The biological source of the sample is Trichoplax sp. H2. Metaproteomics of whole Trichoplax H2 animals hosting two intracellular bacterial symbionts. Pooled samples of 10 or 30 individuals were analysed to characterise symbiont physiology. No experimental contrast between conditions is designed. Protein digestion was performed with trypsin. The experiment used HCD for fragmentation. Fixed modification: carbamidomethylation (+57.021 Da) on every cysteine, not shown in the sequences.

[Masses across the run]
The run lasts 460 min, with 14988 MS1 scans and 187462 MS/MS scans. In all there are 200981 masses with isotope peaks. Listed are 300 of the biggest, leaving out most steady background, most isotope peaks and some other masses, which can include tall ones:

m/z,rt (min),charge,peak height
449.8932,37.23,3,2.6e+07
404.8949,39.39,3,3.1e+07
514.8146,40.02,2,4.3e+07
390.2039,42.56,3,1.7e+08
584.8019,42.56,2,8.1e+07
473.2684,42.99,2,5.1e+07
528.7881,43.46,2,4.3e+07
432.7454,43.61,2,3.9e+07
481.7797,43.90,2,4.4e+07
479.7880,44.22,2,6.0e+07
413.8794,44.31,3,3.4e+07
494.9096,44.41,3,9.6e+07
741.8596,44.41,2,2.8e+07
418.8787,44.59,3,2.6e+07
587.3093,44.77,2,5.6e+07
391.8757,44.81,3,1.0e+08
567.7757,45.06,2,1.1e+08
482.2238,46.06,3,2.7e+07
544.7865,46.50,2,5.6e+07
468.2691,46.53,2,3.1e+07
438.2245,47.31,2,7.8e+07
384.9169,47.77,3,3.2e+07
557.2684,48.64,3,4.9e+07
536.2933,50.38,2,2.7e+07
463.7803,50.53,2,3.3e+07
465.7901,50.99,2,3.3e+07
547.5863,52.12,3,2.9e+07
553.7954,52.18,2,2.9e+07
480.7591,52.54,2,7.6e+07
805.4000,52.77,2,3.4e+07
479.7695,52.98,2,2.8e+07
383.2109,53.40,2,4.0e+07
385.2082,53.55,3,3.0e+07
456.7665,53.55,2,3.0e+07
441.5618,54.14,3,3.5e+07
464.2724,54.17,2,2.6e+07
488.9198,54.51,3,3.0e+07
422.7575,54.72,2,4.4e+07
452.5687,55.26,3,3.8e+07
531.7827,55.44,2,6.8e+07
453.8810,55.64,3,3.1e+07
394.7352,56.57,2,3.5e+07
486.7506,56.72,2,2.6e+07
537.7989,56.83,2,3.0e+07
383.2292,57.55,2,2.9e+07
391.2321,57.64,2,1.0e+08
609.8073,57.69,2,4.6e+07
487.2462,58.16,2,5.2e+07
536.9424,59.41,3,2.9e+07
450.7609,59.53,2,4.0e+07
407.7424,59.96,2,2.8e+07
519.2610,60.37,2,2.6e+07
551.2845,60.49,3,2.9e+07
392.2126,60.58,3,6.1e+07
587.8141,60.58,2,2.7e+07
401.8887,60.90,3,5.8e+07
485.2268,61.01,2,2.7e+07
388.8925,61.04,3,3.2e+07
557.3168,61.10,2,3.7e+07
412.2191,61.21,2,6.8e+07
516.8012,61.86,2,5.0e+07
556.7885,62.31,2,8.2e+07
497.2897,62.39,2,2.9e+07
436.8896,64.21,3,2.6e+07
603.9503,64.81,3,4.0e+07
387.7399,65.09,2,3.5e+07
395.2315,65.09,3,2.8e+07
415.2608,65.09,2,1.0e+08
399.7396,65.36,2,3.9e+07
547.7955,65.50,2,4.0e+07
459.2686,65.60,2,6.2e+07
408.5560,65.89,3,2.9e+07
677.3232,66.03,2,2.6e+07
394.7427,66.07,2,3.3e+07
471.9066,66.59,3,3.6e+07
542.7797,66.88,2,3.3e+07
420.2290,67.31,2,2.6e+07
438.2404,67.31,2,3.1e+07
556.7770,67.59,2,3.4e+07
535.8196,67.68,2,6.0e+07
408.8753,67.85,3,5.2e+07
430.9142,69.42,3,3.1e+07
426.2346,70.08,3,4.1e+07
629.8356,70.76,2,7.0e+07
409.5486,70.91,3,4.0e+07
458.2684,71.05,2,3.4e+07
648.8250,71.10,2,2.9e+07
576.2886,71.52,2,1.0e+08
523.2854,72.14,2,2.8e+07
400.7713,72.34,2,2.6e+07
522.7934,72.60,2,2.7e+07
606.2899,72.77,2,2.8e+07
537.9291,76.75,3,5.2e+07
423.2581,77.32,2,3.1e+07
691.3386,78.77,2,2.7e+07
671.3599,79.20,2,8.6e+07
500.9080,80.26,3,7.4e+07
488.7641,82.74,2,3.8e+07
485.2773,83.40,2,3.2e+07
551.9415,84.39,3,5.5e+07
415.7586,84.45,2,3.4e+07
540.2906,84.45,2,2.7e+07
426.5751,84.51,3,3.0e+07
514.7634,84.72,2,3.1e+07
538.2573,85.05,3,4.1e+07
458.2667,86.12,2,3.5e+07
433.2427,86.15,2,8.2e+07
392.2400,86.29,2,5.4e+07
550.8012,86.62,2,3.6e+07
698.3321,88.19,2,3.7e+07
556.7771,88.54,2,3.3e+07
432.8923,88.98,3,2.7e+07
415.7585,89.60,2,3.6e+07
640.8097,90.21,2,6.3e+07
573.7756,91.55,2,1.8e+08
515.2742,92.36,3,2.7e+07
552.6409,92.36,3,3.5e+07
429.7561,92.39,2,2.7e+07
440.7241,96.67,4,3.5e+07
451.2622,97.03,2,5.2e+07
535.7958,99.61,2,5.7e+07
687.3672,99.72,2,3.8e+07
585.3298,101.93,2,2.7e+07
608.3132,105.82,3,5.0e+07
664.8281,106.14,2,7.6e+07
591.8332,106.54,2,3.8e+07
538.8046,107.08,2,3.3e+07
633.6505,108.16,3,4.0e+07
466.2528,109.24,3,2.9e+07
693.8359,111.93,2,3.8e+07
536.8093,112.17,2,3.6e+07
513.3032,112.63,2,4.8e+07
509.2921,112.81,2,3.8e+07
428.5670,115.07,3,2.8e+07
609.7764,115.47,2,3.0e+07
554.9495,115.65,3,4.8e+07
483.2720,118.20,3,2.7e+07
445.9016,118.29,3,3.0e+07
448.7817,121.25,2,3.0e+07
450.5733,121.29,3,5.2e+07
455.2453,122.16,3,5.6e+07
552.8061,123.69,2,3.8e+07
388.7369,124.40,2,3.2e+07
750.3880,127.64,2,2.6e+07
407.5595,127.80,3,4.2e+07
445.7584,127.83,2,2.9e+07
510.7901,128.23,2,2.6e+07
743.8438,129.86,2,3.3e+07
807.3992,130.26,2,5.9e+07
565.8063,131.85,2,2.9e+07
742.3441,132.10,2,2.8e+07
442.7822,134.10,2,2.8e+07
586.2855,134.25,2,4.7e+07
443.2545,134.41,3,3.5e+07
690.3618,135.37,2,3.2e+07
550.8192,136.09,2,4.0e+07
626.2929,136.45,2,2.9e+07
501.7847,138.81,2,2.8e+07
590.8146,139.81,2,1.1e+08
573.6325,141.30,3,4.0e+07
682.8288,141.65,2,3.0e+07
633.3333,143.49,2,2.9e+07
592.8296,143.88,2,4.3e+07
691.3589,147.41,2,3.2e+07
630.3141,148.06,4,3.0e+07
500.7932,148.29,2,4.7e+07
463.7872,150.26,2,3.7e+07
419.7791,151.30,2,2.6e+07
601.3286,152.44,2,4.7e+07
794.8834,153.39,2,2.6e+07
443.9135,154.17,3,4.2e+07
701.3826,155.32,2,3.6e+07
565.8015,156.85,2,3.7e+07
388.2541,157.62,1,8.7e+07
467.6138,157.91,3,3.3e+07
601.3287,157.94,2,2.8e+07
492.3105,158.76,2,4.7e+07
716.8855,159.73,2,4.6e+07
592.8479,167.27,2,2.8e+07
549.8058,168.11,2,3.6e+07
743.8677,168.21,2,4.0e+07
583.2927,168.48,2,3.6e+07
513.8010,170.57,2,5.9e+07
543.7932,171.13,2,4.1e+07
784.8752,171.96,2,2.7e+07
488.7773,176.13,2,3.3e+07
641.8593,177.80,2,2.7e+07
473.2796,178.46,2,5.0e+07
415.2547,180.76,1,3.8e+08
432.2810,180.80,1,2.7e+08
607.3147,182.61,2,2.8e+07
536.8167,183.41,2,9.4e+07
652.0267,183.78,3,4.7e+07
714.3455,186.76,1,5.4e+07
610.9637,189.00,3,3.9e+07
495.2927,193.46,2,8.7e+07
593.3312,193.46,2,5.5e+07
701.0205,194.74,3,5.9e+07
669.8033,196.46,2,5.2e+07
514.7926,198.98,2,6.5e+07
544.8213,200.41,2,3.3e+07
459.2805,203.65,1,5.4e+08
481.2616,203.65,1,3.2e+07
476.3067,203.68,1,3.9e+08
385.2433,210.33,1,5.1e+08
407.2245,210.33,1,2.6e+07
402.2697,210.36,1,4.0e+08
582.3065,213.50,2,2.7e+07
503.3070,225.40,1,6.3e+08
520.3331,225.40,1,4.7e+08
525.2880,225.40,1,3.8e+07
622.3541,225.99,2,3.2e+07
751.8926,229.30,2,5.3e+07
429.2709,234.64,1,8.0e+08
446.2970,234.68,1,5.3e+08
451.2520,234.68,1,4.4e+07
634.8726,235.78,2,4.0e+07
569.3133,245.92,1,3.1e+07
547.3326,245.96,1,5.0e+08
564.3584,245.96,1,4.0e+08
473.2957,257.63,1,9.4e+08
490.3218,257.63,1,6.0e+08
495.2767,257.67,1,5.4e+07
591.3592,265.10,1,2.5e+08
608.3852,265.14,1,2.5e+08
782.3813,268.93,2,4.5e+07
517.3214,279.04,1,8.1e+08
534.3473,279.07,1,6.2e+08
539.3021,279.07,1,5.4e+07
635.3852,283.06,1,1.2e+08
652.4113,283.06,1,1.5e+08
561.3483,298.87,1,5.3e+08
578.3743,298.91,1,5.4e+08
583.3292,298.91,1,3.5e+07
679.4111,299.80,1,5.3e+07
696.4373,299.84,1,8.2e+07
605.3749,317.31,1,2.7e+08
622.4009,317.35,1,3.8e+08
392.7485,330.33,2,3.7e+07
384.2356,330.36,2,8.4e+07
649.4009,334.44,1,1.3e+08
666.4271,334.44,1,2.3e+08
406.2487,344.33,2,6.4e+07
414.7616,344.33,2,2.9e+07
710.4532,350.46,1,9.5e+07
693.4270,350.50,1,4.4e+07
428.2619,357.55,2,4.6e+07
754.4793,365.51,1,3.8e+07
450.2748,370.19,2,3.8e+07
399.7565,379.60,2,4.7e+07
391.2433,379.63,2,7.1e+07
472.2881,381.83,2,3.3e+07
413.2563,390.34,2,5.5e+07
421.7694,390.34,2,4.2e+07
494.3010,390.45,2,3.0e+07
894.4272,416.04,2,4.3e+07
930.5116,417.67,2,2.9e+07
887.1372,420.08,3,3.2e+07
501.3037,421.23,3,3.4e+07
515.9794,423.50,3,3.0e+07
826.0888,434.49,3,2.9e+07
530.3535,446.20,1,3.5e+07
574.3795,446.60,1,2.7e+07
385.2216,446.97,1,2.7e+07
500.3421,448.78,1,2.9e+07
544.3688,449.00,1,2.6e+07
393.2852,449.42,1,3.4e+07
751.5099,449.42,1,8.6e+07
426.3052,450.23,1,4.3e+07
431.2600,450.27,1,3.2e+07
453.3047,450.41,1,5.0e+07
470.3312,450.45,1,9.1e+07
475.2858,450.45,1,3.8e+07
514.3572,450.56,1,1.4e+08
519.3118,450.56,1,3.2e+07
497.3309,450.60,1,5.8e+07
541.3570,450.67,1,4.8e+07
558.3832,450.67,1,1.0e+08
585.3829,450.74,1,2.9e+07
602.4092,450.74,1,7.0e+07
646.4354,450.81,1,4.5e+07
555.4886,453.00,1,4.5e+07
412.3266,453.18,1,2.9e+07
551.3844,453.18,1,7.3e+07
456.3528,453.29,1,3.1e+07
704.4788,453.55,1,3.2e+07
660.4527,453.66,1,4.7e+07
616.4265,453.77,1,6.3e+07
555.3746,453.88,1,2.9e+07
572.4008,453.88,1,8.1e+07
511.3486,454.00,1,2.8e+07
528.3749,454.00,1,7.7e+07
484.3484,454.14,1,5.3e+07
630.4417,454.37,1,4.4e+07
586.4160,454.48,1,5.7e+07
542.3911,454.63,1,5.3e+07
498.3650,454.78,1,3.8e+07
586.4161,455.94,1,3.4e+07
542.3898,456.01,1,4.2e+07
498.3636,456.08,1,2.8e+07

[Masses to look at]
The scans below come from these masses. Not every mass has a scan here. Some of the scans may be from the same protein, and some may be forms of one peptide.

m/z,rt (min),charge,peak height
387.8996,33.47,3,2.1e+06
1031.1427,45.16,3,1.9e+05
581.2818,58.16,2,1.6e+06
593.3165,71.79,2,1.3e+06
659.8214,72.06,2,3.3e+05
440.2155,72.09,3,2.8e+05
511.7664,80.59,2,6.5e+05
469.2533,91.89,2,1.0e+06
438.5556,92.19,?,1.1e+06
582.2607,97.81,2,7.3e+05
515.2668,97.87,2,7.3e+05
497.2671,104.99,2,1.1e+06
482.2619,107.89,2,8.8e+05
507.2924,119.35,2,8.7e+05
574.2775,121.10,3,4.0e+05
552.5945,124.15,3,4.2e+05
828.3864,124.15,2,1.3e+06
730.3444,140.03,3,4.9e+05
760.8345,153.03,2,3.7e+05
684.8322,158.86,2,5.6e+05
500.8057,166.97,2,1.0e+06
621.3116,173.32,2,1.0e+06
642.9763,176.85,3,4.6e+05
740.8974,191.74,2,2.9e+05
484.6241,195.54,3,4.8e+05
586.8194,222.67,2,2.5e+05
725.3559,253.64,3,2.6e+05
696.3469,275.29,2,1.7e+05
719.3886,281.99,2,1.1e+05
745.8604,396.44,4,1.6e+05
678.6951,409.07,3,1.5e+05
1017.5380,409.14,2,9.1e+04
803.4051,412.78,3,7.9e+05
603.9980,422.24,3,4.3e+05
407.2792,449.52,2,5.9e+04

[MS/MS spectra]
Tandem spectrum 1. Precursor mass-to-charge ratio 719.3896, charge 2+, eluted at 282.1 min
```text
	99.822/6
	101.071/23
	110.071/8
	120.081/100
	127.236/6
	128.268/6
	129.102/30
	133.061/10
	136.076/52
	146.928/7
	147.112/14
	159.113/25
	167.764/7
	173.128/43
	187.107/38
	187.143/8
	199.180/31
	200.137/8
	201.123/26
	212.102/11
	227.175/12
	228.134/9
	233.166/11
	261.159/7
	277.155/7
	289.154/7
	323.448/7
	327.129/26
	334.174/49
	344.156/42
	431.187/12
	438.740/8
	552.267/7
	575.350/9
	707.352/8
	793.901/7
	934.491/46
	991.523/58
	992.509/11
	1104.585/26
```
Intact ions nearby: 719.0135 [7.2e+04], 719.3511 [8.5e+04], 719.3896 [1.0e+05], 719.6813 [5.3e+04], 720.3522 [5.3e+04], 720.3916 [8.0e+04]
What each peak is: 120.081 (immonium F), 159.113 (a2), 173.128 (internal VT-28), 187.107 (b2), 201.123 (internal VT), 233.166 (internal FL-28), 261.159 (internal FL), 334.174 (b3), 575.350 (y5), 934.491 (y8), 991.523 (y9), 1104.585 (y10)
Best candidate: SVFLGPDFVTISR [90%]
From: NFU1 iron-sulfur cluster scaffold homolog, mitochondrial (TRIADDRAFT_55734, B3RVQ2, Trichoplax adhaerens)

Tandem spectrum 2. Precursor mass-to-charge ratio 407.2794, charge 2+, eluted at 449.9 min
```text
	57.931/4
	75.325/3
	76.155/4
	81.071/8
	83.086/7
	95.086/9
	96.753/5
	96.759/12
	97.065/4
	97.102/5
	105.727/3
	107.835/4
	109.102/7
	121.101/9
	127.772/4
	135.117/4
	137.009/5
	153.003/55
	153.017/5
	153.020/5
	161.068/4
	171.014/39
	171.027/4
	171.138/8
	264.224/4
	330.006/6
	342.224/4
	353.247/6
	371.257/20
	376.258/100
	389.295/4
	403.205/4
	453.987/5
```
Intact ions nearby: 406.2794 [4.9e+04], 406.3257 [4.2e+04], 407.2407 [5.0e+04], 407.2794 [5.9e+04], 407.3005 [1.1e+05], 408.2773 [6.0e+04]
What each peak is: none made
Best candidate: unknown

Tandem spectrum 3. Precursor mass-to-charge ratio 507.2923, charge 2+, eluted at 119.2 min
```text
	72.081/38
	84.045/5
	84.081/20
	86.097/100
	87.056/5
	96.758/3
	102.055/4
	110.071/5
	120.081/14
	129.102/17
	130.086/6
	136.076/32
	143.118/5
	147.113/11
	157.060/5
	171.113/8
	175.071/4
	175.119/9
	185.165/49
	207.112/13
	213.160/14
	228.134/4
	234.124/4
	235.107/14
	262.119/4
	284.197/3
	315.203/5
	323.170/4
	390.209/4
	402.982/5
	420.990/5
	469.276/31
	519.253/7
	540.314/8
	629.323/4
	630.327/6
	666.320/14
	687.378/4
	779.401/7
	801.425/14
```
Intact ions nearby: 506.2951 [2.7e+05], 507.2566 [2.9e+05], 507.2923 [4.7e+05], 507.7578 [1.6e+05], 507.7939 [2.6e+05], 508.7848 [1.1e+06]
What each peak is: 72.081 (immonium V), 84.081 (immonium K-17), 86.097 (immonium L/I), 87.056 (immonium N), 120.081 (immonium F), 129.102 (y1-18), 130.086 (y1-17), 147.113 (y1), 185.165 (a2), 213.160 (b2), 228.134 (internal IN), 234.124 (internal NF-28), 262.119 (internal NF), 315.203 (y3), 323.170 (internal APGP), 469.276 (y5), 540.314 (y6), 687.378 (y7), 779.401 (b8-17), 801.425 (y8)
Best candidate: VINFAPGPAK [99%]
From: Phosphoserine aminotransferase (TRIADDRAFT_38236, B3S7Q4, Trichoplax adhaerens)

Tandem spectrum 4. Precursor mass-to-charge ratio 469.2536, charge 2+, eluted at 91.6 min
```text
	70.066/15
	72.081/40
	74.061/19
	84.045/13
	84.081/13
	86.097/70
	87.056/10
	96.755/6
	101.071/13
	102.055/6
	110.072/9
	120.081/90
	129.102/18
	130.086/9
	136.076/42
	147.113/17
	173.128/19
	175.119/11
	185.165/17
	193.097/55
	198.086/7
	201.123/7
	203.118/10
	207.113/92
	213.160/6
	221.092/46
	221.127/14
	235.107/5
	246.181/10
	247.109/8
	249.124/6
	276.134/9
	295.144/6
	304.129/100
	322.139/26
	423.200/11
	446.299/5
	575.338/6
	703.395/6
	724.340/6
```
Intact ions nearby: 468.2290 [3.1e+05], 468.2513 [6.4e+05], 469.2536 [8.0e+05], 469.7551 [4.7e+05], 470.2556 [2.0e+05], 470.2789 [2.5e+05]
What each peak is: 72.081 (immonium V), 84.045 (immonium E-18), 84.081 (immonium K-17), 86.097 (immonium L/I), 101.071 (immonium Q), 102.055 (immonium E), 120.081 (immonium F), 129.102 (y1-18), 130.086 (y1-17), 147.113 (y1), 207.113 (a2), 235.107 (b2), 246.181 (y2), 446.299 (y4), 575.338 (y5), 703.395 (y6)
Best candidate: SFQESIVK [99%]
From: Dystroglycan 1 (TRIADDRAFT_60041, B3S750, Trichoplax adhaerens)

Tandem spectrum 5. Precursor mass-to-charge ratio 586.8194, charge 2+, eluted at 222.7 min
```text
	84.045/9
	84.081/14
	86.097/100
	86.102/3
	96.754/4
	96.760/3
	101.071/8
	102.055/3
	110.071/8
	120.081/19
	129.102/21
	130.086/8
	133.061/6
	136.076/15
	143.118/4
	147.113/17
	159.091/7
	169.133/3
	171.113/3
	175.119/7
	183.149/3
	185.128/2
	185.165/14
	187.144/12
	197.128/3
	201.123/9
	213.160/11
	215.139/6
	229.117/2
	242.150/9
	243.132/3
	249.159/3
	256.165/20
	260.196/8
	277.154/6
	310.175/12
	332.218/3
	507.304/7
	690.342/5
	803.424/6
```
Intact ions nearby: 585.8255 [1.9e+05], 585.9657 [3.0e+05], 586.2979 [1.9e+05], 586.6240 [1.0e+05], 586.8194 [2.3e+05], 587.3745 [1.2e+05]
What each peak is: 84.045 (immonium E-18), 84.081 (immonium K-17), 86.097 (immonium L/I), 101.071 (a2), 102.055 (immonium E), 129.102 (y1-18), 130.086 (y1-17), 143.118 (internal GI-28), 147.113 (y1), 159.091 (immonium W), 171.113 (internal GI), 201.123 (internal DI-28), 229.117 (internal DI), 242.150 (b3), 260.196 (y2), 690.342 (y5), 803.424 (y6)
Best candidate: AGIQLWEDIK [85%]
From: Ubiquitin-like modifier-activating enzyme ATG7 (TRIADDRAFT_56400, B3RY11, Trichoplax adhaerens)

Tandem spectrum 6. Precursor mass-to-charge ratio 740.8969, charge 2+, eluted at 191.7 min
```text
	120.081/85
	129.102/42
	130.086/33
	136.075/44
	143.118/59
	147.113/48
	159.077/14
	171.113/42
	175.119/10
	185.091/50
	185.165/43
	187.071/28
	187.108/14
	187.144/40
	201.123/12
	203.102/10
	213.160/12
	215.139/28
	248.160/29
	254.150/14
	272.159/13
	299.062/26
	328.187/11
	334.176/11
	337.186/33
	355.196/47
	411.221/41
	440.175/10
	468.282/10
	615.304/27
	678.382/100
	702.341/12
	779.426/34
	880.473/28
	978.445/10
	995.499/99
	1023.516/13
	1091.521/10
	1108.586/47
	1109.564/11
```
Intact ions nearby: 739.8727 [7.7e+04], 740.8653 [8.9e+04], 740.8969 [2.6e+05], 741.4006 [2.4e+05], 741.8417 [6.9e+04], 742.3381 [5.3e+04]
What each peak is: 129.102 (y1-18), 130.086 (y1-17), 136.075 (immonium Y), 143.118 (a2), 147.113 (y1), 171.113 (b2), 185.091 (internal TT-18), 187.144 (internal LT-28), 203.102 (internal TT), 215.139 (internal LT), 248.160 (y2), 254.150 (b3-18), 272.159 (b3), 334.176 (internal GLY), 355.196 (b4-18), 411.221 (y3), 468.282 (b5-18), 678.382 (y6), 779.426 (y7), 880.473 (y8), 995.499 (y9), 1108.586 (y10)
Best candidate: GLTTLDTTPGLYTK [99%]
From: UDENN domain-containing protein (TRIADDRAFT_23603, B3RUN7, Trichoplax adhaerens)

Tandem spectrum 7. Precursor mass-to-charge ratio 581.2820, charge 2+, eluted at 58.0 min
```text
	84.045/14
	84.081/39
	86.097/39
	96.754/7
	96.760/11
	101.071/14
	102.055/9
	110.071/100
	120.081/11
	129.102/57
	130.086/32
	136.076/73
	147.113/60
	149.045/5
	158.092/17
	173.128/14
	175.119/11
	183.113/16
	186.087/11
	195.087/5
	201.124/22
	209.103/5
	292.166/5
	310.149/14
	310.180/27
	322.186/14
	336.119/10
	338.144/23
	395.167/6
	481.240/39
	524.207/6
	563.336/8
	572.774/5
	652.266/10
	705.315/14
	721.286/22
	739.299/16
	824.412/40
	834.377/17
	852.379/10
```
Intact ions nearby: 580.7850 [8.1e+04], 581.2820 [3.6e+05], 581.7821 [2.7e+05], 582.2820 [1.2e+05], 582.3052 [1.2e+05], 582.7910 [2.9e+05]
What each peak is: 84.045 (immonium E-18), 84.081 (immonium K-17), 86.097 (immonium L/I), 102.055 (immonium E), 110.071 (immonium H), 129.102 (y1-18), 130.086 (y1-17), 136.076 (immonium Y), 147.113 (y1), 292.166 (y2-18), 310.180 (y2), 572.774 (p-17^2), 721.286 (b6-18), 739.299 (b6), 834.377 (b7-18), 852.379 (b7)
Best candidate: DNKHDELYK [60%]
From: Kinesin-like protein (TRIADDRAFT_53465, B3RPA6, Trichoplax adhaerens), if the peptide is right

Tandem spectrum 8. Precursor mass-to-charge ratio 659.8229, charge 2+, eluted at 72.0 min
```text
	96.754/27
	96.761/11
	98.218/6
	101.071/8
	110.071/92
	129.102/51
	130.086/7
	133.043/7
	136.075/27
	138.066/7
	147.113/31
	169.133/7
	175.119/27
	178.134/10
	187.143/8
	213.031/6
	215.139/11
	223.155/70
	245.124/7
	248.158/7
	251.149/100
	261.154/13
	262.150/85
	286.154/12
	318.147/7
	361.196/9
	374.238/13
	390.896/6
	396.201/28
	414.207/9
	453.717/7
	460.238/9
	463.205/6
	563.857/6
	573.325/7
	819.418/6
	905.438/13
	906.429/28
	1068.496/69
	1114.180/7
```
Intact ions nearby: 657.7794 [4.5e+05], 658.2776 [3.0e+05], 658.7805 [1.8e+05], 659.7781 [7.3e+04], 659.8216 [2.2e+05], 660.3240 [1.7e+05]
What each peak is: 101.071 (immonium Q), 110.071 (immonium H), 136.075 (immonium Y), 175.119 (y1), 223.155 (a2), 245.124 (y2-17), 251.149 (b2), 262.150 (y2), 396.201 (b3-18), 414.207 (b3), 905.438 (y8), 1068.496 (y9)
Best candidate: HLYQLEASDSR [90%]
From: Dystroglycan 1 (TRIADDRAFT_60041, B3S750, Trichoplax adhaerens)

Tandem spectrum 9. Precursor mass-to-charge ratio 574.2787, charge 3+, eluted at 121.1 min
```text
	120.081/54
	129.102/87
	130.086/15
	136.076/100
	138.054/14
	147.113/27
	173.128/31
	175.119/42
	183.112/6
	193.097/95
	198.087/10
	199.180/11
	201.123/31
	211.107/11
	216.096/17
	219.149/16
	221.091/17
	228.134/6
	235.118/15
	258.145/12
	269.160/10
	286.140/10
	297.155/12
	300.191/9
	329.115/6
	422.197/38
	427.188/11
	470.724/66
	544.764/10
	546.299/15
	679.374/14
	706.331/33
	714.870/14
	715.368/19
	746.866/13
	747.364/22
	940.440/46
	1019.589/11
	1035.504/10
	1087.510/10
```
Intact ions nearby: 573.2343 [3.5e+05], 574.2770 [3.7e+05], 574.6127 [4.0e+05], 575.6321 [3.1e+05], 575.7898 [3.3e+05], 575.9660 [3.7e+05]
What each peak is: 120.081 (immonium F), 136.076 (immonium Y), 173.128 (internal TV-28), 175.119 (y1), 183.112 (internal TV-18), 193.097 (a2), 198.087 (internal NT-18), 201.123 (internal TV), 216.096 (internal NT), 221.091 (b2), 235.118 (internal PH), 300.191 (internal TVV), 422.197 (y7^2), 470.724 (y8^2), 546.299 (y5), 706.331 (y6), 940.440 (y8), 1087.510 (y9)
Best candidate: GYNTVVFPHCASNVR [99%]
From: PDZ domain-containing protein (TRIADDRAFT_54558, B3RSD3, Trichoplax adhaerens)

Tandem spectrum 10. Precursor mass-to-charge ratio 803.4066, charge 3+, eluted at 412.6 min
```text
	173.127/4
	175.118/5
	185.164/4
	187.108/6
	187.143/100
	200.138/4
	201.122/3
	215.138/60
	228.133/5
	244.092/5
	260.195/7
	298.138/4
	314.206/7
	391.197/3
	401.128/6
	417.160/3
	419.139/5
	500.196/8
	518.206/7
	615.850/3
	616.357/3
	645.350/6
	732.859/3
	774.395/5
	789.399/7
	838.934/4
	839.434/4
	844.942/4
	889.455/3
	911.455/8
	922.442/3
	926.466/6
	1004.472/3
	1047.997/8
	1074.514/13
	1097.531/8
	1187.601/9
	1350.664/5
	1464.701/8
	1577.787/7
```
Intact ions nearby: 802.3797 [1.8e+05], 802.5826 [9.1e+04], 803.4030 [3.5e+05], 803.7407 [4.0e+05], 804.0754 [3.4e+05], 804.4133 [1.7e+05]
What each peak is: 173.127 (internal TV-28), 187.108 (internal VS), 187.143 (a2), 200.138 (internal LN-28), 201.122 (internal TV), 215.138 (b2), 228.133 (internal LN), 244.092 (internal NE), 260.195 (y2), 314.206 (b3), 391.197 (internal LNY), 417.160 (internal VSDD), 419.139 (internal SDDT), 645.350 (y6), 732.859 (y12^2), 774.395 (y7), 789.399 (y13^2), 838.934 (y14^2), 839.434 (y14^2 M+1), 889.455 (y15^2), 911.455 (y8), 1004.472 (y17^2), 1047.997 (y18^2), 1074.514 (y9), 1097.531 (y19^2), 1187.601 (y10), 1350.664 (y11), 1464.701 (y12), 1577.787 (y13)
Best candidate: TLVSDDTVLNYIYHEAANEIK [99%]
From: PDZ domain-containing protein (TRIADDRAFT_54558, B3RSD3, Trichoplax adhaerens)

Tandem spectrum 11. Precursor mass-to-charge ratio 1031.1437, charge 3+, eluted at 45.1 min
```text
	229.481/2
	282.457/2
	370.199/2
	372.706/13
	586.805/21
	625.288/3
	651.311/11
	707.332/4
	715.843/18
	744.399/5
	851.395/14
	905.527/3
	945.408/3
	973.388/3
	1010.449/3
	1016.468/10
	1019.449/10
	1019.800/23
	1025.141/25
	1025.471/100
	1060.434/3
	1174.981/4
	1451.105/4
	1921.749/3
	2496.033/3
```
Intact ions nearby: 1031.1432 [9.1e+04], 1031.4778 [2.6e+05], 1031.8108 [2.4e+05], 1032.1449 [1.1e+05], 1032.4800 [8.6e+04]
What each peak is: none made
Best candidate: no reliable match

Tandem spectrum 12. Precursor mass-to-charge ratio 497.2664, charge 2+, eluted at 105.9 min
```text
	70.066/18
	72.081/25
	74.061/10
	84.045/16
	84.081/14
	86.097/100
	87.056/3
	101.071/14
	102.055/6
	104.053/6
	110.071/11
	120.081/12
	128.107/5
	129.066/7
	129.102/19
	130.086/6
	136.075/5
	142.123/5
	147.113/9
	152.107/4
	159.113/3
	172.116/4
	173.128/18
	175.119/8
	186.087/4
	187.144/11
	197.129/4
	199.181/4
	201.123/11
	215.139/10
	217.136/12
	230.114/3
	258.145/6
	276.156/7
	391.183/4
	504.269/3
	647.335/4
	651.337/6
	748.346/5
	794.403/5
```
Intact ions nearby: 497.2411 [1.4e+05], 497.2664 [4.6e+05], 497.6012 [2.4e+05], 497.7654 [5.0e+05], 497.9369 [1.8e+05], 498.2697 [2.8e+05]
What each peak is: 74.061 (immonium T), 84.045 (immonium E-18), 84.081 (immonium K-17), 86.097 (immonium L/I), 101.071 (immonium Q), 102.055 (immonium E), 120.081 (immonium F), 129.102 (y1-18), 130.086 (y1-17), 147.113 (y1), 187.144 (a2), 197.129 (b2-18), 215.139 (b2), 230.114 (internal TQ), 258.145 (y2-18), 276.156 (y2), 391.183 (y3), 504.269 (y4), 651.337 (y5)
Best candidate: LTQFIDEK [99%]
From: fumarate hydratase (TRIADDRAFT_50429, B3S033, Trichoplax adhaerens)

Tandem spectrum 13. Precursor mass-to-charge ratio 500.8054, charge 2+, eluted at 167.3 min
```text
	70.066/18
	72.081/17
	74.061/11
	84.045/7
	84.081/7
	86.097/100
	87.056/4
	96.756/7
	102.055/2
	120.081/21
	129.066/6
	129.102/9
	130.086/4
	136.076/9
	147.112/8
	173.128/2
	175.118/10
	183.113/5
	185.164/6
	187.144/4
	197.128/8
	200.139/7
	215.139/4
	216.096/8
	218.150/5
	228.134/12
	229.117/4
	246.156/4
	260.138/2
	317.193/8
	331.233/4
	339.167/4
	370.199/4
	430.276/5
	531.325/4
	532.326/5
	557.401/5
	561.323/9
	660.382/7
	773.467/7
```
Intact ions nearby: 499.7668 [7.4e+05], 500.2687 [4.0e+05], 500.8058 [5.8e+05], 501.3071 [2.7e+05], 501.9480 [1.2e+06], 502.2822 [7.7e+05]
What each peak is: 72.081 (immonium V), 74.061 (immonium T), 84.045 (immonium E-18), 84.081 (immonium K-17), 86.097 (immonium L/I), 87.056 (immonium N), 102.055 (immonium E), 129.102 (y1-18), 130.086 (y1-17), 147.112 (y1), 200.139 (a2), 218.150 (y2), 228.134 (b2), 331.233 (y3), 561.323 (y5)
Best candidate: INLVTEIAK [99%]
From: Dystroglycan 1 (TRIADDRAFT_60041, B3S750, Trichoplax adhaerens)

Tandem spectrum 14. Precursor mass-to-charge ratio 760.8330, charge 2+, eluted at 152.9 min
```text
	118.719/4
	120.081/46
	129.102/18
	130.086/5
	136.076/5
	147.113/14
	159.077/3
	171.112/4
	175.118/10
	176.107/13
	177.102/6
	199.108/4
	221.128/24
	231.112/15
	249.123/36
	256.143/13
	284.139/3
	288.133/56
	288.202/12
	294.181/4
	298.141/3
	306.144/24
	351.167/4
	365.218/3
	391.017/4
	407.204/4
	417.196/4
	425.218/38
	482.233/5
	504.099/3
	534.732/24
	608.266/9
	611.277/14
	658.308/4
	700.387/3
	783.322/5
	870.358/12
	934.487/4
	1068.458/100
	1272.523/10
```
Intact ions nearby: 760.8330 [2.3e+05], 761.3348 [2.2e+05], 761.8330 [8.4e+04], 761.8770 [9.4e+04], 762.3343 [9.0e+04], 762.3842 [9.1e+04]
What each peak is: 120.081 (immonium F), 136.076 (immonium Y), 159.077 (internal TG), 171.112 (internal PT-28), 175.118 (y1), 199.108 (internal PT), 221.128 (a2), 231.112 (b2-18), 249.123 (b2), 288.133 (b3-18), 306.144 (b3), 407.204 (y3-18), 482.233 (y4), 534.732 (y10^2), 608.266 (y11^2), 611.277 (y5), 783.322 (y7), 870.358 (y8), 1068.458 (y10)
Best candidate: FTGFPTSGDEGSYR [99%]
From: Dystroglycan 1 (TRIADDRAFT_60041, B3S750, Trichoplax adhaerens)

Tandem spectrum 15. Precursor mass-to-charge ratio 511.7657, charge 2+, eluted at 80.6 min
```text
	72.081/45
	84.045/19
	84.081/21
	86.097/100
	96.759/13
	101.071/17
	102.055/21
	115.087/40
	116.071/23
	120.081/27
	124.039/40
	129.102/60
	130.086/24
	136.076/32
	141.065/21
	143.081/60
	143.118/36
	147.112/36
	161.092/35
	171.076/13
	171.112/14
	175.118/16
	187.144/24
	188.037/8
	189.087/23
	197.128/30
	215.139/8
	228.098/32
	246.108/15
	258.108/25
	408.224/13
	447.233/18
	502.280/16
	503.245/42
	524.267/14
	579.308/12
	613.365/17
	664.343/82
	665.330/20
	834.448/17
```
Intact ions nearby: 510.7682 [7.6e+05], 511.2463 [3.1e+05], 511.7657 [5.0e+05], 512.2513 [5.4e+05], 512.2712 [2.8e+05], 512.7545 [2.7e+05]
What each peak is: 84.045 (immonium Q-17), 84.081 (immonium K-17), 86.097 (immonium L/I), 101.071 (immonium Q), 120.081 (immonium F), 129.102 (y1-18), 130.086 (y1-17), 143.118 (internal GI-28), 147.112 (y1), 161.092 (a2), 171.076 (b2-18), 171.112 (internal GI), 189.087 (b2), 228.098 (b3-18), 246.108 (b3), 408.224 (y4), 664.343 (y7), 834.448 (y9)
Best candidate: STGIGAQFGGK [99%]
From: fumarate hydratase (TRIADDRAFT_50429, B3S033, Trichoplax adhaerens)

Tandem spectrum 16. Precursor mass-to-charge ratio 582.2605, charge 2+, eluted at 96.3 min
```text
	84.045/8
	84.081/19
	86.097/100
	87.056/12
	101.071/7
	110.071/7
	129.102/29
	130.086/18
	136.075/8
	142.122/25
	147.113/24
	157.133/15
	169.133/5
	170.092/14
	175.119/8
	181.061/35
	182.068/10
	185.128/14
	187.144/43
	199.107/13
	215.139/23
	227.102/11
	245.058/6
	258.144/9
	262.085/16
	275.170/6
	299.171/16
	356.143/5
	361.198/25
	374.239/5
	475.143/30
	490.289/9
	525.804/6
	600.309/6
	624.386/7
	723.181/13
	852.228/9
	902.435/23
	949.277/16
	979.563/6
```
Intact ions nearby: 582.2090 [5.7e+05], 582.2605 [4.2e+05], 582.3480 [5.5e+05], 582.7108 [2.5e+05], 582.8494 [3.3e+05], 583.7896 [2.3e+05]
What each peak is: 84.045 (immonium Q-17), 87.056 (immonium N), 101.071 (immonium Q), 110.071 (immonium H), 175.119 (y1), 262.085 (b2), 902.435 (y7)
Best candidate: TCPNHNQHR [90%]
From: NFU1 iron-sulfur cluster scaffold homolog, mitochondrial (TRIADDRAFT_55734, B3RVQ2, Trichoplax adhaerens)
Likely also present: LANLQHLVQK, charge 2, m/z 582.35; its peaks: 147.113 (y1), 185.128 (b2), 275.170 (y2), 299.171 (b3), 374.239 (y3), 624.386 (y5), 979.563 (y8)

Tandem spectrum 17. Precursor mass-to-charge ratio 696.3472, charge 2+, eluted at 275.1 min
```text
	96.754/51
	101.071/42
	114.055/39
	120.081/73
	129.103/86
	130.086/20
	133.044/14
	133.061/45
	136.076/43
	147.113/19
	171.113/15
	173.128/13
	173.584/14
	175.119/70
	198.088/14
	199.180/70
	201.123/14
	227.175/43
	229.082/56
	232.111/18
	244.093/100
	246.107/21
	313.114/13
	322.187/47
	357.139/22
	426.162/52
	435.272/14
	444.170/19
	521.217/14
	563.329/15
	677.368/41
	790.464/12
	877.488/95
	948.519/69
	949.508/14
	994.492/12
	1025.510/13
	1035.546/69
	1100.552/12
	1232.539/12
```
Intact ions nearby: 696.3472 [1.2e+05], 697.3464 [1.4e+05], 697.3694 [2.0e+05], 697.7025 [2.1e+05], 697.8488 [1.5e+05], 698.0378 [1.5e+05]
What each peak is: 101.071 (immonium Q), 114.055 (b1), 120.081 (immonium F), 173.128 (internal SL-28), 175.119 (y1), 201.123 (internal SL), 229.082 (b2), 244.093 (internal DQ), 246.107 (internal SAS), 322.187 (y2), 357.139 (b3), 426.162 (b4-18), 435.272 (y3), 444.170 (b4), 563.329 (y4), 677.368 (y5), 790.464 (y6), 877.488 (y7), 948.519 (y8), 1035.546 (y9)
Best candidate: (+42.01)-ADQSASLNQLFR [99%]
From: Expressed protein (TRIADDRAFT_64090, B3S170, Trichoplax adhaerens)

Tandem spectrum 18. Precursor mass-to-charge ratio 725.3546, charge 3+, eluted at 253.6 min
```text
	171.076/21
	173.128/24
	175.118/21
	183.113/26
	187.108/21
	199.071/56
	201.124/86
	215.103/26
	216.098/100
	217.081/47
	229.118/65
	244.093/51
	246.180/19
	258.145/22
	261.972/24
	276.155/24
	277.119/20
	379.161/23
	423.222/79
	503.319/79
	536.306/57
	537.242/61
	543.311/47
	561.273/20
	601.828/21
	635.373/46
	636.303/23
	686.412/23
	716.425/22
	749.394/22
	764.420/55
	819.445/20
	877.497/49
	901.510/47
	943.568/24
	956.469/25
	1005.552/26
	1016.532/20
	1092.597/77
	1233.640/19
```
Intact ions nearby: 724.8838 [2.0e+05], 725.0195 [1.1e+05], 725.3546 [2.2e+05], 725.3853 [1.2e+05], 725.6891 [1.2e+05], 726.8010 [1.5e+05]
What each peak is: none made
Best candidate: no confident match

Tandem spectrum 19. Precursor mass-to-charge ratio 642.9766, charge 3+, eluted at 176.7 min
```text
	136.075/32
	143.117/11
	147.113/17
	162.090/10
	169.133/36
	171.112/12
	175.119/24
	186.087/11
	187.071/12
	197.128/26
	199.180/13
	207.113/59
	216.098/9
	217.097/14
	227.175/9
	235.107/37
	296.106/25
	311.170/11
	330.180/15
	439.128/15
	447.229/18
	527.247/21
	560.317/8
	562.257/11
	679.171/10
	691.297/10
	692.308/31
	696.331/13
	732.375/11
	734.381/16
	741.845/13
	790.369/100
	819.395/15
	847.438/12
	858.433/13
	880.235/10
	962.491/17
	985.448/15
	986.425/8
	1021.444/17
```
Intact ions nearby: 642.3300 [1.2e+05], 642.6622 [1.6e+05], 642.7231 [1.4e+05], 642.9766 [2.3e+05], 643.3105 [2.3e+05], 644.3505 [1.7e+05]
What each peak is: 169.133 (internal PV-28), 175.119 (y1), 197.128 (internal PV), 207.113 (a2), 216.098 (internal NT), 217.097 (b2-18), 235.107 (b2), 311.170 (internal PVN), 330.180 (b3-18), 447.229 (y4), 527.247 (y14^3), 562.257 (y5), 691.297 (y6), 692.308 (y12^2), 741.845 (y13^2), 790.369 (y14^2), 819.395 (y7), 1021.444 (y9)
Best candidate: FSIPVNTFSDKEDGNTR [99%]
From: Dystroglycan 1 (TRIADDRAFT_60041, B3S750, Trichoplax adhaerens)

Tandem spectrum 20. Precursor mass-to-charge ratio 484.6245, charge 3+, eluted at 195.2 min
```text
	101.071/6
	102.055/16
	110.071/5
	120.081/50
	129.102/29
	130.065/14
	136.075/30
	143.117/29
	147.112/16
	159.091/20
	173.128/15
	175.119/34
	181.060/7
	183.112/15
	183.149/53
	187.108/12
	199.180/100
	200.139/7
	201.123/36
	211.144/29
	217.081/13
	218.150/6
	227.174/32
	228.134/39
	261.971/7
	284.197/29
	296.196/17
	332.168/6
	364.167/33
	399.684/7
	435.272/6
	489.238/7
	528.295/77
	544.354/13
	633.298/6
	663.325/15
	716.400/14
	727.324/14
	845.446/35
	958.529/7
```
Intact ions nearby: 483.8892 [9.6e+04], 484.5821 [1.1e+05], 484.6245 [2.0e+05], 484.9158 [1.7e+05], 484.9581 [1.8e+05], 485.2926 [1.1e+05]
What each peak is: 102.055 (immonium E), 175.119 (y1), 199.180 (a2), 200.139 (y3-17^2), 227.174 (b2), 284.197 (b3), 528.295 (y10^2), 544.354 (y5), 716.400 (y7), 845.446 (y8), 958.529 (y9)
Best candidate: LIGLPLEGDAGIKR [99%]
From: Dystroglycan 1 (TRIADDRAFT_60041, B3S750, Trichoplax adhaerens)

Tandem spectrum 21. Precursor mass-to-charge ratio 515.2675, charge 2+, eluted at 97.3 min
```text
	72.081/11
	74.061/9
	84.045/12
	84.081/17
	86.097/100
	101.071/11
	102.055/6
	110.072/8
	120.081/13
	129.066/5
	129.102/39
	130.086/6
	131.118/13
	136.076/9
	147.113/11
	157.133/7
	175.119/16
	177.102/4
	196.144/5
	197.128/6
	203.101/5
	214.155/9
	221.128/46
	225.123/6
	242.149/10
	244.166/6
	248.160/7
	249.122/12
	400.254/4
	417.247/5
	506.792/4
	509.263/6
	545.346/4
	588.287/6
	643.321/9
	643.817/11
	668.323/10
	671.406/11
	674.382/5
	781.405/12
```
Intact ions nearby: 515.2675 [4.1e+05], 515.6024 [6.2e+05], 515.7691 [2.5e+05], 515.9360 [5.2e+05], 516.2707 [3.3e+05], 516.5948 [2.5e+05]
What each peak is: 74.061 (a1), 84.045 (immonium E-18), 84.081 (immonium K-17), 86.097 (immonium L/I), 101.071 (immonium Q), 102.055 (immonium E), 120.081 (immonium F), 129.102 (y1-18), 130.086 (y1-17), 136.076 (immonium Y), 147.113 (y1), 221.128 (a2), 248.160 (y2), 249.122 (b2), 668.323 (y5), 781.405 (y6)
Best candidate: TFLYQETK [99%]
From: fumarate hydratase (TRIADDRAFT_50429, B3S033, Trichoplax adhaerens)

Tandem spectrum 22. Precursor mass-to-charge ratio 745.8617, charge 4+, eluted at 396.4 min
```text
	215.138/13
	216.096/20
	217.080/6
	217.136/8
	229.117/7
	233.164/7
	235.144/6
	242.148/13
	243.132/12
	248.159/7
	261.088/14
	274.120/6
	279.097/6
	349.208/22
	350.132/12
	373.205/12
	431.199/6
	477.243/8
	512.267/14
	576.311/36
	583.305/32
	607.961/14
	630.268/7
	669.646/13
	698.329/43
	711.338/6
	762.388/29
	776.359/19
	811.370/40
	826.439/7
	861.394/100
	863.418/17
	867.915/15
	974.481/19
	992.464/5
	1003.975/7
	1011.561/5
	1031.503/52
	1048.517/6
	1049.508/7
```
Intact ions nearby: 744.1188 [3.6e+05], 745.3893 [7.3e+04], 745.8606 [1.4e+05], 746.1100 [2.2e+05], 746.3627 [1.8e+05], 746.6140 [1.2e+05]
What each peak is: 216.096 (internal SQ), 248.159 (y2), 279.097 (internal YD), 349.208 (y3), 350.132 (internal YDA), 431.199 (y7^2), 477.243 (b4), 512.267 (y4), 576.311 (b5), 583.305 (y5), 607.961 (b16^3), 669.646 (b18^3), 698.329 (y6), 711.338 (b12^2), 762.388 (b6), 811.370 (b14^2), 861.394 (y7), 867.915 (b15^2), 974.481 (y8), 992.464 (b8), 1003.975 (b18^2), 1031.503 (y9), 1049.508 (b9)
Best candidate: KGQYVWTEGKDEEALSQGIYDAYTTK [99%]
From: fumarate hydratase (TRIADDRAFT_50429, B3S033, Trichoplax adhaerens)

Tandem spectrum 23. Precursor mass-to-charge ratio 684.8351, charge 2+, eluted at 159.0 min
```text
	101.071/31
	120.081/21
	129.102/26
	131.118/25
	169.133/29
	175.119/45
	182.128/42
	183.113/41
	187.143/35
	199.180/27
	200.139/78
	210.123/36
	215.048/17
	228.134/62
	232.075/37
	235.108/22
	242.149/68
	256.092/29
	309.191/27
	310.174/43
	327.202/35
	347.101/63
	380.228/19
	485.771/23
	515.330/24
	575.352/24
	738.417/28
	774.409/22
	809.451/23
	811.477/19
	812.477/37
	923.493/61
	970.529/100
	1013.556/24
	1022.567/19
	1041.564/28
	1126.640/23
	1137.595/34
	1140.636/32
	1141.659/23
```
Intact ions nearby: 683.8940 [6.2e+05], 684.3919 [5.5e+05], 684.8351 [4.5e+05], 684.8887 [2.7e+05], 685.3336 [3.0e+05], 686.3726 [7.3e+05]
What each peak is: 175.119 (y1), 232.075 (b2), 347.101 (b3), 575.352 (y5), 738.417 (y6), 809.451 (y7), 923.493 (y8), 1022.567 (y9), 1137.595 (y10)
Best candidate: ACDVNAYSSIIR [99%]
From: Dystroglycan 1 (TRIADDRAFT_60041, B3S750, Trichoplax adhaerens)
Likely also present: QVVAPVSGDAVGIR, charge 2, m/z 684.39; its peaks: 228.134 (b2), 327.202 (b3), 515.330 (y5), 774.409 (y8), 970.529 (y10), 1041.564 (y11), 1140.636 (y12)

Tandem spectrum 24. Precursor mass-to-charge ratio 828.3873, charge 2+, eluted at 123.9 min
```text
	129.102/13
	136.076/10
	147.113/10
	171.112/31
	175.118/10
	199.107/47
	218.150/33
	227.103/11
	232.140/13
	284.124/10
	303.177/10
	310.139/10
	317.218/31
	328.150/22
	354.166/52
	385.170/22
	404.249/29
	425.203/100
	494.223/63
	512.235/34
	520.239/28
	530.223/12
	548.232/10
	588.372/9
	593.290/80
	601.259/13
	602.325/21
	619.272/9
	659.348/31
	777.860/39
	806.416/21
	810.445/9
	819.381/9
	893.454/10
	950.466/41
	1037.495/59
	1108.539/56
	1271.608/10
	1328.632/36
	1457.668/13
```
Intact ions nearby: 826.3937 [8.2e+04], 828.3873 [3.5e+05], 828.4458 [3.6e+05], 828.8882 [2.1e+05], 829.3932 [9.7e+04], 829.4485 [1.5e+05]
What each peak is: 136.076 (immonium Y), 171.112 (a2), 175.118 (y1), 199.107 (b2), 227.103 (internal PE), 232.140 (y2), 284.124 (internal PEG), 303.177 (y3), 310.139 (b3-18), 328.150 (b3), 385.170 (b4), 520.239 (a5), 530.223 (b5-18), 548.232 (b5), 601.259 (b6-18), 602.325 (y6), 619.272 (b6), 659.348 (y7), 777.860 (y16^2), 806.416 (y8), 819.381 (p-18^2), 893.454 (y9), 950.466 (y10), 1037.495 (y11), 1108.539 (y12), 1271.608 (y13), 1328.632 (y14), 1457.668 (y15)
Best candidate: TPEGYASGSFGPTTAGR [99%]
From: fumarate hydratase (TRIADDRAFT_50429, B3S033, Trichoplax adhaerens)

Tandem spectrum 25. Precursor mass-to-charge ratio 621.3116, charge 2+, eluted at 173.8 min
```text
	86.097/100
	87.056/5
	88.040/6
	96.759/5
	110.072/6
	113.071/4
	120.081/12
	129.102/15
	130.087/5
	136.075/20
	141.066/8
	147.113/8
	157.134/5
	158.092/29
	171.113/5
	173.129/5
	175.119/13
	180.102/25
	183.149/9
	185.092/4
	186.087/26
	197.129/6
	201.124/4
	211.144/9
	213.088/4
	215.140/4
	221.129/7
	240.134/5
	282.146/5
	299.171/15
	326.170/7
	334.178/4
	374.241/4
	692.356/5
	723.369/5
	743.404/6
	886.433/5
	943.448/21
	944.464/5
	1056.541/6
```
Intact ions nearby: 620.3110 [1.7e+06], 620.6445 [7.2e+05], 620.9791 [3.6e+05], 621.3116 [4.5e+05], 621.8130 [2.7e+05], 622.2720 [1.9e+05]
What each peak is: 86.097 (immonium L/I), 87.056 (a1), 88.040 (immonium D), 120.081 (immonium F), 129.102 (y1-18), 130.087 (y1-17), 136.075 (immonium Y), 147.113 (y1), 158.092 (a2), 171.113 (internal IG), 186.087 (b2), 282.146 (b3-17), 299.171 (b3), 334.178 (internal IGY), 374.241 (y3), 723.369 (y6), 886.433 (y7), 943.448 (y8), 1056.541 (y9)
Best candidate: NAIGYDSFNIK [99%]
From: Dystroglycan 1 (TRIADDRAFT_60041, B3S750, Trichoplax adhaerens)

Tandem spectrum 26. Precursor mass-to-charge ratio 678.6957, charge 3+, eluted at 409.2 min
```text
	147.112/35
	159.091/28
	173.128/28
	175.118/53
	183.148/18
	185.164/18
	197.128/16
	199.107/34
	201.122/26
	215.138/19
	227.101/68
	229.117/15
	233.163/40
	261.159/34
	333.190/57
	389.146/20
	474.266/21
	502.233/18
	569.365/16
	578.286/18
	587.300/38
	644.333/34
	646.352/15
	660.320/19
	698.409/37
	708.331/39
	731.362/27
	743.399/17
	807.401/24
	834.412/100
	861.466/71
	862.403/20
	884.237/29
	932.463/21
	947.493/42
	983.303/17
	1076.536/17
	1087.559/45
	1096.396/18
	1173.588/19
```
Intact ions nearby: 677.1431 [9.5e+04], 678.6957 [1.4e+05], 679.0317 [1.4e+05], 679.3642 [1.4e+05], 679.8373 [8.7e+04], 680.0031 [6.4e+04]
What each peak is: 147.112 (y1), 159.091 (immonium W), 199.107 (internal PE-28), 201.122 (internal VE-28), 227.101 (internal PE), 229.117 (internal VE), 333.190 (y2), 389.146 (internal GMEA), 569.365 (b5), 587.300 (y10^2), 646.352 (y5), 660.320 (y11-17^2), 698.409 (b6), 834.412 (y7), 861.466 (b7), 947.493 (y8), 1076.536 (y9), 1087.559 (b9), 1173.588 (y10)
Best candidate: KVEVLEYPELGMEAIWK [90%]
From: fumarate hydratase (TRIADDRAFT_50429, B3S033, Trichoplax adhaerens)

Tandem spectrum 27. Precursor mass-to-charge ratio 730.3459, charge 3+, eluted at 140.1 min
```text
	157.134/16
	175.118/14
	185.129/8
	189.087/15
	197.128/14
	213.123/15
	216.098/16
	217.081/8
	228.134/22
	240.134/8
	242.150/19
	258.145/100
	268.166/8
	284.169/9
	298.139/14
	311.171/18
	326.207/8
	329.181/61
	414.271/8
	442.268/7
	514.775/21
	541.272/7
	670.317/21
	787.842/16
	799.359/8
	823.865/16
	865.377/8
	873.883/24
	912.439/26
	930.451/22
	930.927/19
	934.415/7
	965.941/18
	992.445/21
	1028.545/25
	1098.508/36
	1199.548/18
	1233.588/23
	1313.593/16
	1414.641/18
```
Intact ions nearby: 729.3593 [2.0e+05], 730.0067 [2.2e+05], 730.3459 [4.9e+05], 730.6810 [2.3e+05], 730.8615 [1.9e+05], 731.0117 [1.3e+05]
What each peak is: 157.134 (internal LA-28), 185.129 (internal LA), 216.098 (internal TN), 240.134 (b3-18), 242.150 (internal GLA), 258.145 (b3), 284.169 (y2), 311.171 (b4-18), 329.181 (b4), 414.271 (a5), 442.268 (b5), 541.272 (y4), 670.317 (y5), 787.842 (y13^2), 799.359 (y6), 865.377 (y15-17^2), 873.883 (y15^2), 912.439 (y7), 965.941 (y17^2), 1098.508 (y9), 1199.548 (y10), 1313.593 (y11), 1414.641 (y12)
Best candidate: SGLALTACTNTGELEEQEHK picked at isotope +1 [99%]
From: PDZ domain-containing protein (TRIADDRAFT_54558, B3RSD3, Trichoplax adhaerens)

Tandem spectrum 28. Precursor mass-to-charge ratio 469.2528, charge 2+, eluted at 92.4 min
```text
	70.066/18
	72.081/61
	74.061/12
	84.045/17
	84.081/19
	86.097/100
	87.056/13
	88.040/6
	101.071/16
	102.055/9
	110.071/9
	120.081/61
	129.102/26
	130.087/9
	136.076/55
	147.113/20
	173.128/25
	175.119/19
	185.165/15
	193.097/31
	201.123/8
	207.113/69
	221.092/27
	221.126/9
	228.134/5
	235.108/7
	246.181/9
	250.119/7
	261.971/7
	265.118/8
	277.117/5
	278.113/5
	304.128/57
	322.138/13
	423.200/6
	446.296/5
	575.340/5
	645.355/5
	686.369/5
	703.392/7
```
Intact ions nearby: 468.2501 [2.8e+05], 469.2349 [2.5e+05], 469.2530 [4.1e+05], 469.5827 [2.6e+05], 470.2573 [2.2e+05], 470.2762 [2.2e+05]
Same precursor as scan 4. Shared peaks include scan 4's b2, y1, y2, y4, y5 and y6.
What each peak is: 72.081 (immonium V), 84.045 (immonium E-18), 84.081 (immonium K-17), 86.097 (immonium L/I), 101.071 (immonium Q), 102.055 (immonium E), 120.081 (immonium F), 129.102 (y1-18), 130.087 (y1-17), 147.113 (y1), 173.128 (internal SI-28), 201.123 (internal SI), 207.113 (a2), 235.108 (b2), 246.181 (y2), 446.296 (y4), 575.340 (y5), 686.369 (y6-17), 703.392 (y6)
Best candidate: SFQESIVK [99%]
From: Dystroglycan 1 (TRIADDRAFT_60041, B3S750, Trichoplax adhaerens)

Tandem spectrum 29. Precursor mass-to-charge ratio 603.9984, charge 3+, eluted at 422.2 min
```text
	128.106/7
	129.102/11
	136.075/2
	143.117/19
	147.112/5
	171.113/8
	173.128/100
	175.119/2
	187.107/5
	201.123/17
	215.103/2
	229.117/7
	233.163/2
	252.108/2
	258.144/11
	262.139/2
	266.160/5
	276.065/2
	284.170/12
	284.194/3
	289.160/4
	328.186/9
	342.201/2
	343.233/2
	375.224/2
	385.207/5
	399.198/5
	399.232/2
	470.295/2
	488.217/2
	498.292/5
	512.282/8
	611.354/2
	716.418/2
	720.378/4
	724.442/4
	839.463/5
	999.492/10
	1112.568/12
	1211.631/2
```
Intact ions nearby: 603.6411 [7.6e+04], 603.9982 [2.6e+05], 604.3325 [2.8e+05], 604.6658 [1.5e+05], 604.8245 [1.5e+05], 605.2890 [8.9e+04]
What each peak is: 129.102 (y1-18), 143.117 (internal IG-28), 147.112 (y1), 171.113 (internal IG), 173.128 (a2), 187.107 (internal DV-28), 201.123 (b2), 215.103 (internal DV), 229.117 (internal LD), 258.144 (b3), 266.160 (y2-18), 276.065 (internal CD), 284.170 (y2), 284.194 (internal IGI), 328.186 (internal LDV), 342.201 (internal ILD), 399.198 (y3), 488.217 (internal DVIC), 512.282 (y4), 611.354 (y5), 720.378 (y12^2), 724.442 (y6), 839.463 (y7), 999.492 (y8), 1112.568 (y9), 1211.631 (y10)
Best candidate: SIGILDVICDLVIDHK [99%]
From: WAPL domain-containing protein (TRIADDRAFT_55864, B3RW28, Trichoplax adhaerens)

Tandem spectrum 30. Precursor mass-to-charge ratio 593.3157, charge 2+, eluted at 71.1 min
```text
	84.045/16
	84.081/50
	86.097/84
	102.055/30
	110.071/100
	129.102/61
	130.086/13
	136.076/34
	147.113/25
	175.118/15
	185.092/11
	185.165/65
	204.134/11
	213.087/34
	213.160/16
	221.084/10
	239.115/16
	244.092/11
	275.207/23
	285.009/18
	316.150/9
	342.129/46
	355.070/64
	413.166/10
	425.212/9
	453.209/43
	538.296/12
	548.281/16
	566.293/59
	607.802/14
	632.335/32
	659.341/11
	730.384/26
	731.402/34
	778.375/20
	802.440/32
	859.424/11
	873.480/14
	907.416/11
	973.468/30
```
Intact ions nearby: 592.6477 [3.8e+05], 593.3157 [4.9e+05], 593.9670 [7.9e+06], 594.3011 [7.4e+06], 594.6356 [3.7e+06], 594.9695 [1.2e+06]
What each peak is: 84.045 (immonium E-18), 86.097 (immonium L/I), 102.055 (immonium E), 175.118 (y1), 185.165 (a2), 213.160 (b2), 659.341 (y5), 730.384 (y6), 859.424 (y7), 973.468 (y8)
Best candidate: VINEAEQNLR [99%]
From: Phosphoserine aminotransferase (TRIADDRAFT_38236, B3S7Q4, Trichoplax adhaerens)
Likely also present: HTDVIPDEAAVNQDKK, charge 3, m/z 593.97; its peaks: 147.113 (y1), 239.115 (b2), 275.207 (y2), 453.209 (b4), 566.293 (b5), 632.335 (y5), 731.402 (y6), 778.375 (b7), 802.440 (y7), 873.480 (y8), 907.416 (b8)

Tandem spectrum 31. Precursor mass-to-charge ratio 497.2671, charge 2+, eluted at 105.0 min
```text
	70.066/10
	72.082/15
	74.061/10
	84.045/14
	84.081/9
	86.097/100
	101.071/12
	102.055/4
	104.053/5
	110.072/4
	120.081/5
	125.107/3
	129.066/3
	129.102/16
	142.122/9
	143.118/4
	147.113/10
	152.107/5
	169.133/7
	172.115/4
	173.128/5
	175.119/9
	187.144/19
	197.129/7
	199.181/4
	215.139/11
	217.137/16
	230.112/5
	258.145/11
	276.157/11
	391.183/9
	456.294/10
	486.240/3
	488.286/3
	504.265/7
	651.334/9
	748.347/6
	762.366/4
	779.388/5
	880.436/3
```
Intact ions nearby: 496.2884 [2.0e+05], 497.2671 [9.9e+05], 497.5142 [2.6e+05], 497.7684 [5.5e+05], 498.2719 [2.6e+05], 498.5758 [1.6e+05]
The same precursor as scan 12. Recurring here: that scan's b2, y1, y2, y3, y4 and y5.
What each peak is: 74.061 (immonium T), 84.045 (immonium E-18), 84.081 (immonium K-17), 86.097 (immonium L/I), 101.071 (immonium Q), 102.055 (immonium E), 120.081 (immonium F), 129.102 (y1-18), 147.113 (y1), 187.144 (a2), 197.129 (b2-18), 215.139 (b2), 230.112 (internal TQ), 258.145 (y2-18), 276.157 (y2), 391.183 (y3), 504.265 (y4), 651.334 (y5), 762.366 (y6-17), 779.388 (y6), 880.436 (y7)
Best candidate: LTQFIDEK [99%]
From: fumarate hydratase (TRIADDRAFT_50429, B3S033, Trichoplax adhaerens)

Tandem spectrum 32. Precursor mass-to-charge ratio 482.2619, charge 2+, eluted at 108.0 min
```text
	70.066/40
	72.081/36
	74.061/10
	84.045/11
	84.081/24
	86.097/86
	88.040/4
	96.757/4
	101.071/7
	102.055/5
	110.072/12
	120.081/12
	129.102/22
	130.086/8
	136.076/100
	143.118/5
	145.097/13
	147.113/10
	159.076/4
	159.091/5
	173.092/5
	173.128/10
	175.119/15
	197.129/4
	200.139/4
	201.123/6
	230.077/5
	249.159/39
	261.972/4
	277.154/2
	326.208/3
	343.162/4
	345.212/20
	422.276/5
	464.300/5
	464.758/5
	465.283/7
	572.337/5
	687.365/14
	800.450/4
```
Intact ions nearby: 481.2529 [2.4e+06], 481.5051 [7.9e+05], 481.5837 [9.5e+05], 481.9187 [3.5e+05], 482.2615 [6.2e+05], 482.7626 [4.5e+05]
What each peak is: 70.066 (immonium P), 74.061 (immonium T), 84.081 (immonium K-17), 86.097 (immonium L/I), 88.040 (immonium D), 129.102 (y1-18), 130.086 (y1-17), 136.076 (immonium Y), 147.113 (y1), 230.077 (internal DN), 249.159 (a2), 277.154 (b2), 343.162 (internal LDN), 345.212 (y3), 572.337 (y5), 687.365 (y6), 800.450 (y7)
Best candidate: YLDNLPTK [99%]
From: fumarate hydratase (TRIADDRAFT_50429, B3S033, Trichoplax adhaerens)

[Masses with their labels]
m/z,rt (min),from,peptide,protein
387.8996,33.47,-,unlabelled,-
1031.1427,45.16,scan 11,unlabelled,-
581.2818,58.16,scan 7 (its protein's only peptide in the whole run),DNKHDELYK (uncertain),"Kinesin-like protein (B3RPA6), if the peptide is right (rests on one peptide)"
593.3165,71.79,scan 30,VINEAEQNLR,Phosphoserine aminotransferase (B3S7Q4)
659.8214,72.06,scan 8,HLYQLEASDSR,Dystroglycan 1 (B3S750)
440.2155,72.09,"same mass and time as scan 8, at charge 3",HLYQLEASDSR,Dystroglycan 1 (B3S750)
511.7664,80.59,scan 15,STGIGAQFGGK,fumarate hydratase (B3S033)
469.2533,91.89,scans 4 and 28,SFQESIVK,Dystroglycan 1 (B3S750)
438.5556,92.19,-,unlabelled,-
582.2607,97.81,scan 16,TCPNHNQHR,"NFU1 iron-sulfur cluster scaffold homolog, mitochondrial (B3RVQ2)"
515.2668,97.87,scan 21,TFLYQETK,fumarate hydratase (B3S033)
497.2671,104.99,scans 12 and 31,LTQFIDEK,fumarate hydratase (B3S033)
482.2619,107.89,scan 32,YLDNLPTK,fumarate hydratase (B3S033)
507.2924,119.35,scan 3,VINFAPGPAK,Phosphoserine aminotransferase (B3S7Q4)
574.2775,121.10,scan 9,GYNTVVFPHCASNVR,PDZ domain-containing protein (B3RSD3)
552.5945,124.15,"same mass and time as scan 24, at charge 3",TPEGYASGSFGPTTAGR,fumarate hydratase (B3S033)
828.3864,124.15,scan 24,TPEGYASGSFGPTTAGR,fumarate hydratase (B3S033)
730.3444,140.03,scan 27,SGLALTACTNTGELEEQEHK picked at isotope +1,PDZ domain-containing protein (B3RSD3)
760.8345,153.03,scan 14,FTGFPTSGDEGSYR,Dystroglycan 1 (B3S750)
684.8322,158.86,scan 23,ACDVNAYSSIIR,Dystroglycan 1 (B3S750)
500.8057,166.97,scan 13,INLVTEIAK,Dystroglycan 1 (B3S750)
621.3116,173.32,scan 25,NAIGYDSFNIK,Dystroglycan 1 (B3S750)
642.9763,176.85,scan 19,FSIPVNTFSDKEDGNTR,Dystroglycan 1 (B3S750)
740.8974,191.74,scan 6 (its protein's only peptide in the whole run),GLTTLDTTPGLYTK,UDENN domain-containing protein (B3RUN7) (rests on one peptide)
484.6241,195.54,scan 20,LIGLPLEGDAGIKR,Dystroglycan 1 (B3S750)
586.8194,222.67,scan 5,AGIQLWEDIK,Ubiquitin-like modifier-activating enzyme ATG7 (B3RY11)
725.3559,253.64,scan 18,unlabelled,-
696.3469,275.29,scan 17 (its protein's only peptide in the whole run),(+42.01)-ADQSASLNQLFR,Expressed protein (B3S170) (rests on one peptide)
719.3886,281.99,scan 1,SVFLGPDFVTISR,"NFU1 iron-sulfur cluster scaffold homolog, mitochondrial (B3RVQ2)"
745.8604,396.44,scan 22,KGQYVWTEGKDEEALSQGIYDAYTTK,fumarate hydratase (B3S033)
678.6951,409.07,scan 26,KVEVLEYPELGMEAIWK,fumarate hydratase (B3S033)
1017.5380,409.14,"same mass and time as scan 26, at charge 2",KVEVLEYPELGMEAIWK,fumarate hydratase (B3S033)
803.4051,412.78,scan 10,TLVSDDTVLNYIYHEAANEIK,PDZ domain-containing protein (B3RSD3)
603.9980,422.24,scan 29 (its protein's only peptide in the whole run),SIGILDVICDLVIDHK,WAPL domain-containing protein (B3RW28) (rests on one peptide)
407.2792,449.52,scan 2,unlabelled,-

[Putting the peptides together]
- Scans 1 and 16: 2 peptides of NFU1 iron-sulfur cluster scaffold homolog, mitochondrial (TRIADDRAFT_55734, B3RVQ2, Trichoplax adhaerens). These scans cover residues 2-10 and 88-100 of its 236 residues.
- Scans 3 and 30: 2 peptides of Phosphoserine aminotransferase (TRIADDRAFT_38236, B3S7Q4, Trichoplax adhaerens). These scans cover residues 6-15 and 51-60 of its 367 residues.
- Scans 4, 8, 13, 14, 19, 20, 23, 25 and 28: 8 peptides of Dystroglycan 1 (TRIADDRAFT_60041, B3S750, Trichoplax adhaerens). These scans cover residues 62-75, 358-374, 415-425, 509-520, 629-642, 652-662 and 693-709 of its 890 residues.
- Scans 9, 10 and 27: 3 peptides of PDZ domain-containing protein (TRIADDRAFT_54558, B3RSD3, Trichoplax adhaerens). These scans cover residues 389-409, 443-457 and 469-488 of its 584 residues.
- Scans 12, 15, 21, 22, 24, 26, 31 and 32: 7 peptides of fumarate hydratase (TRIADDRAFT_50429, B3S033, Trichoplax adhaerens). These scans cover residues 107-132, 183-190, 198-205, 242-249, 272-282, 417-433 and 489-505 of its 530 residues.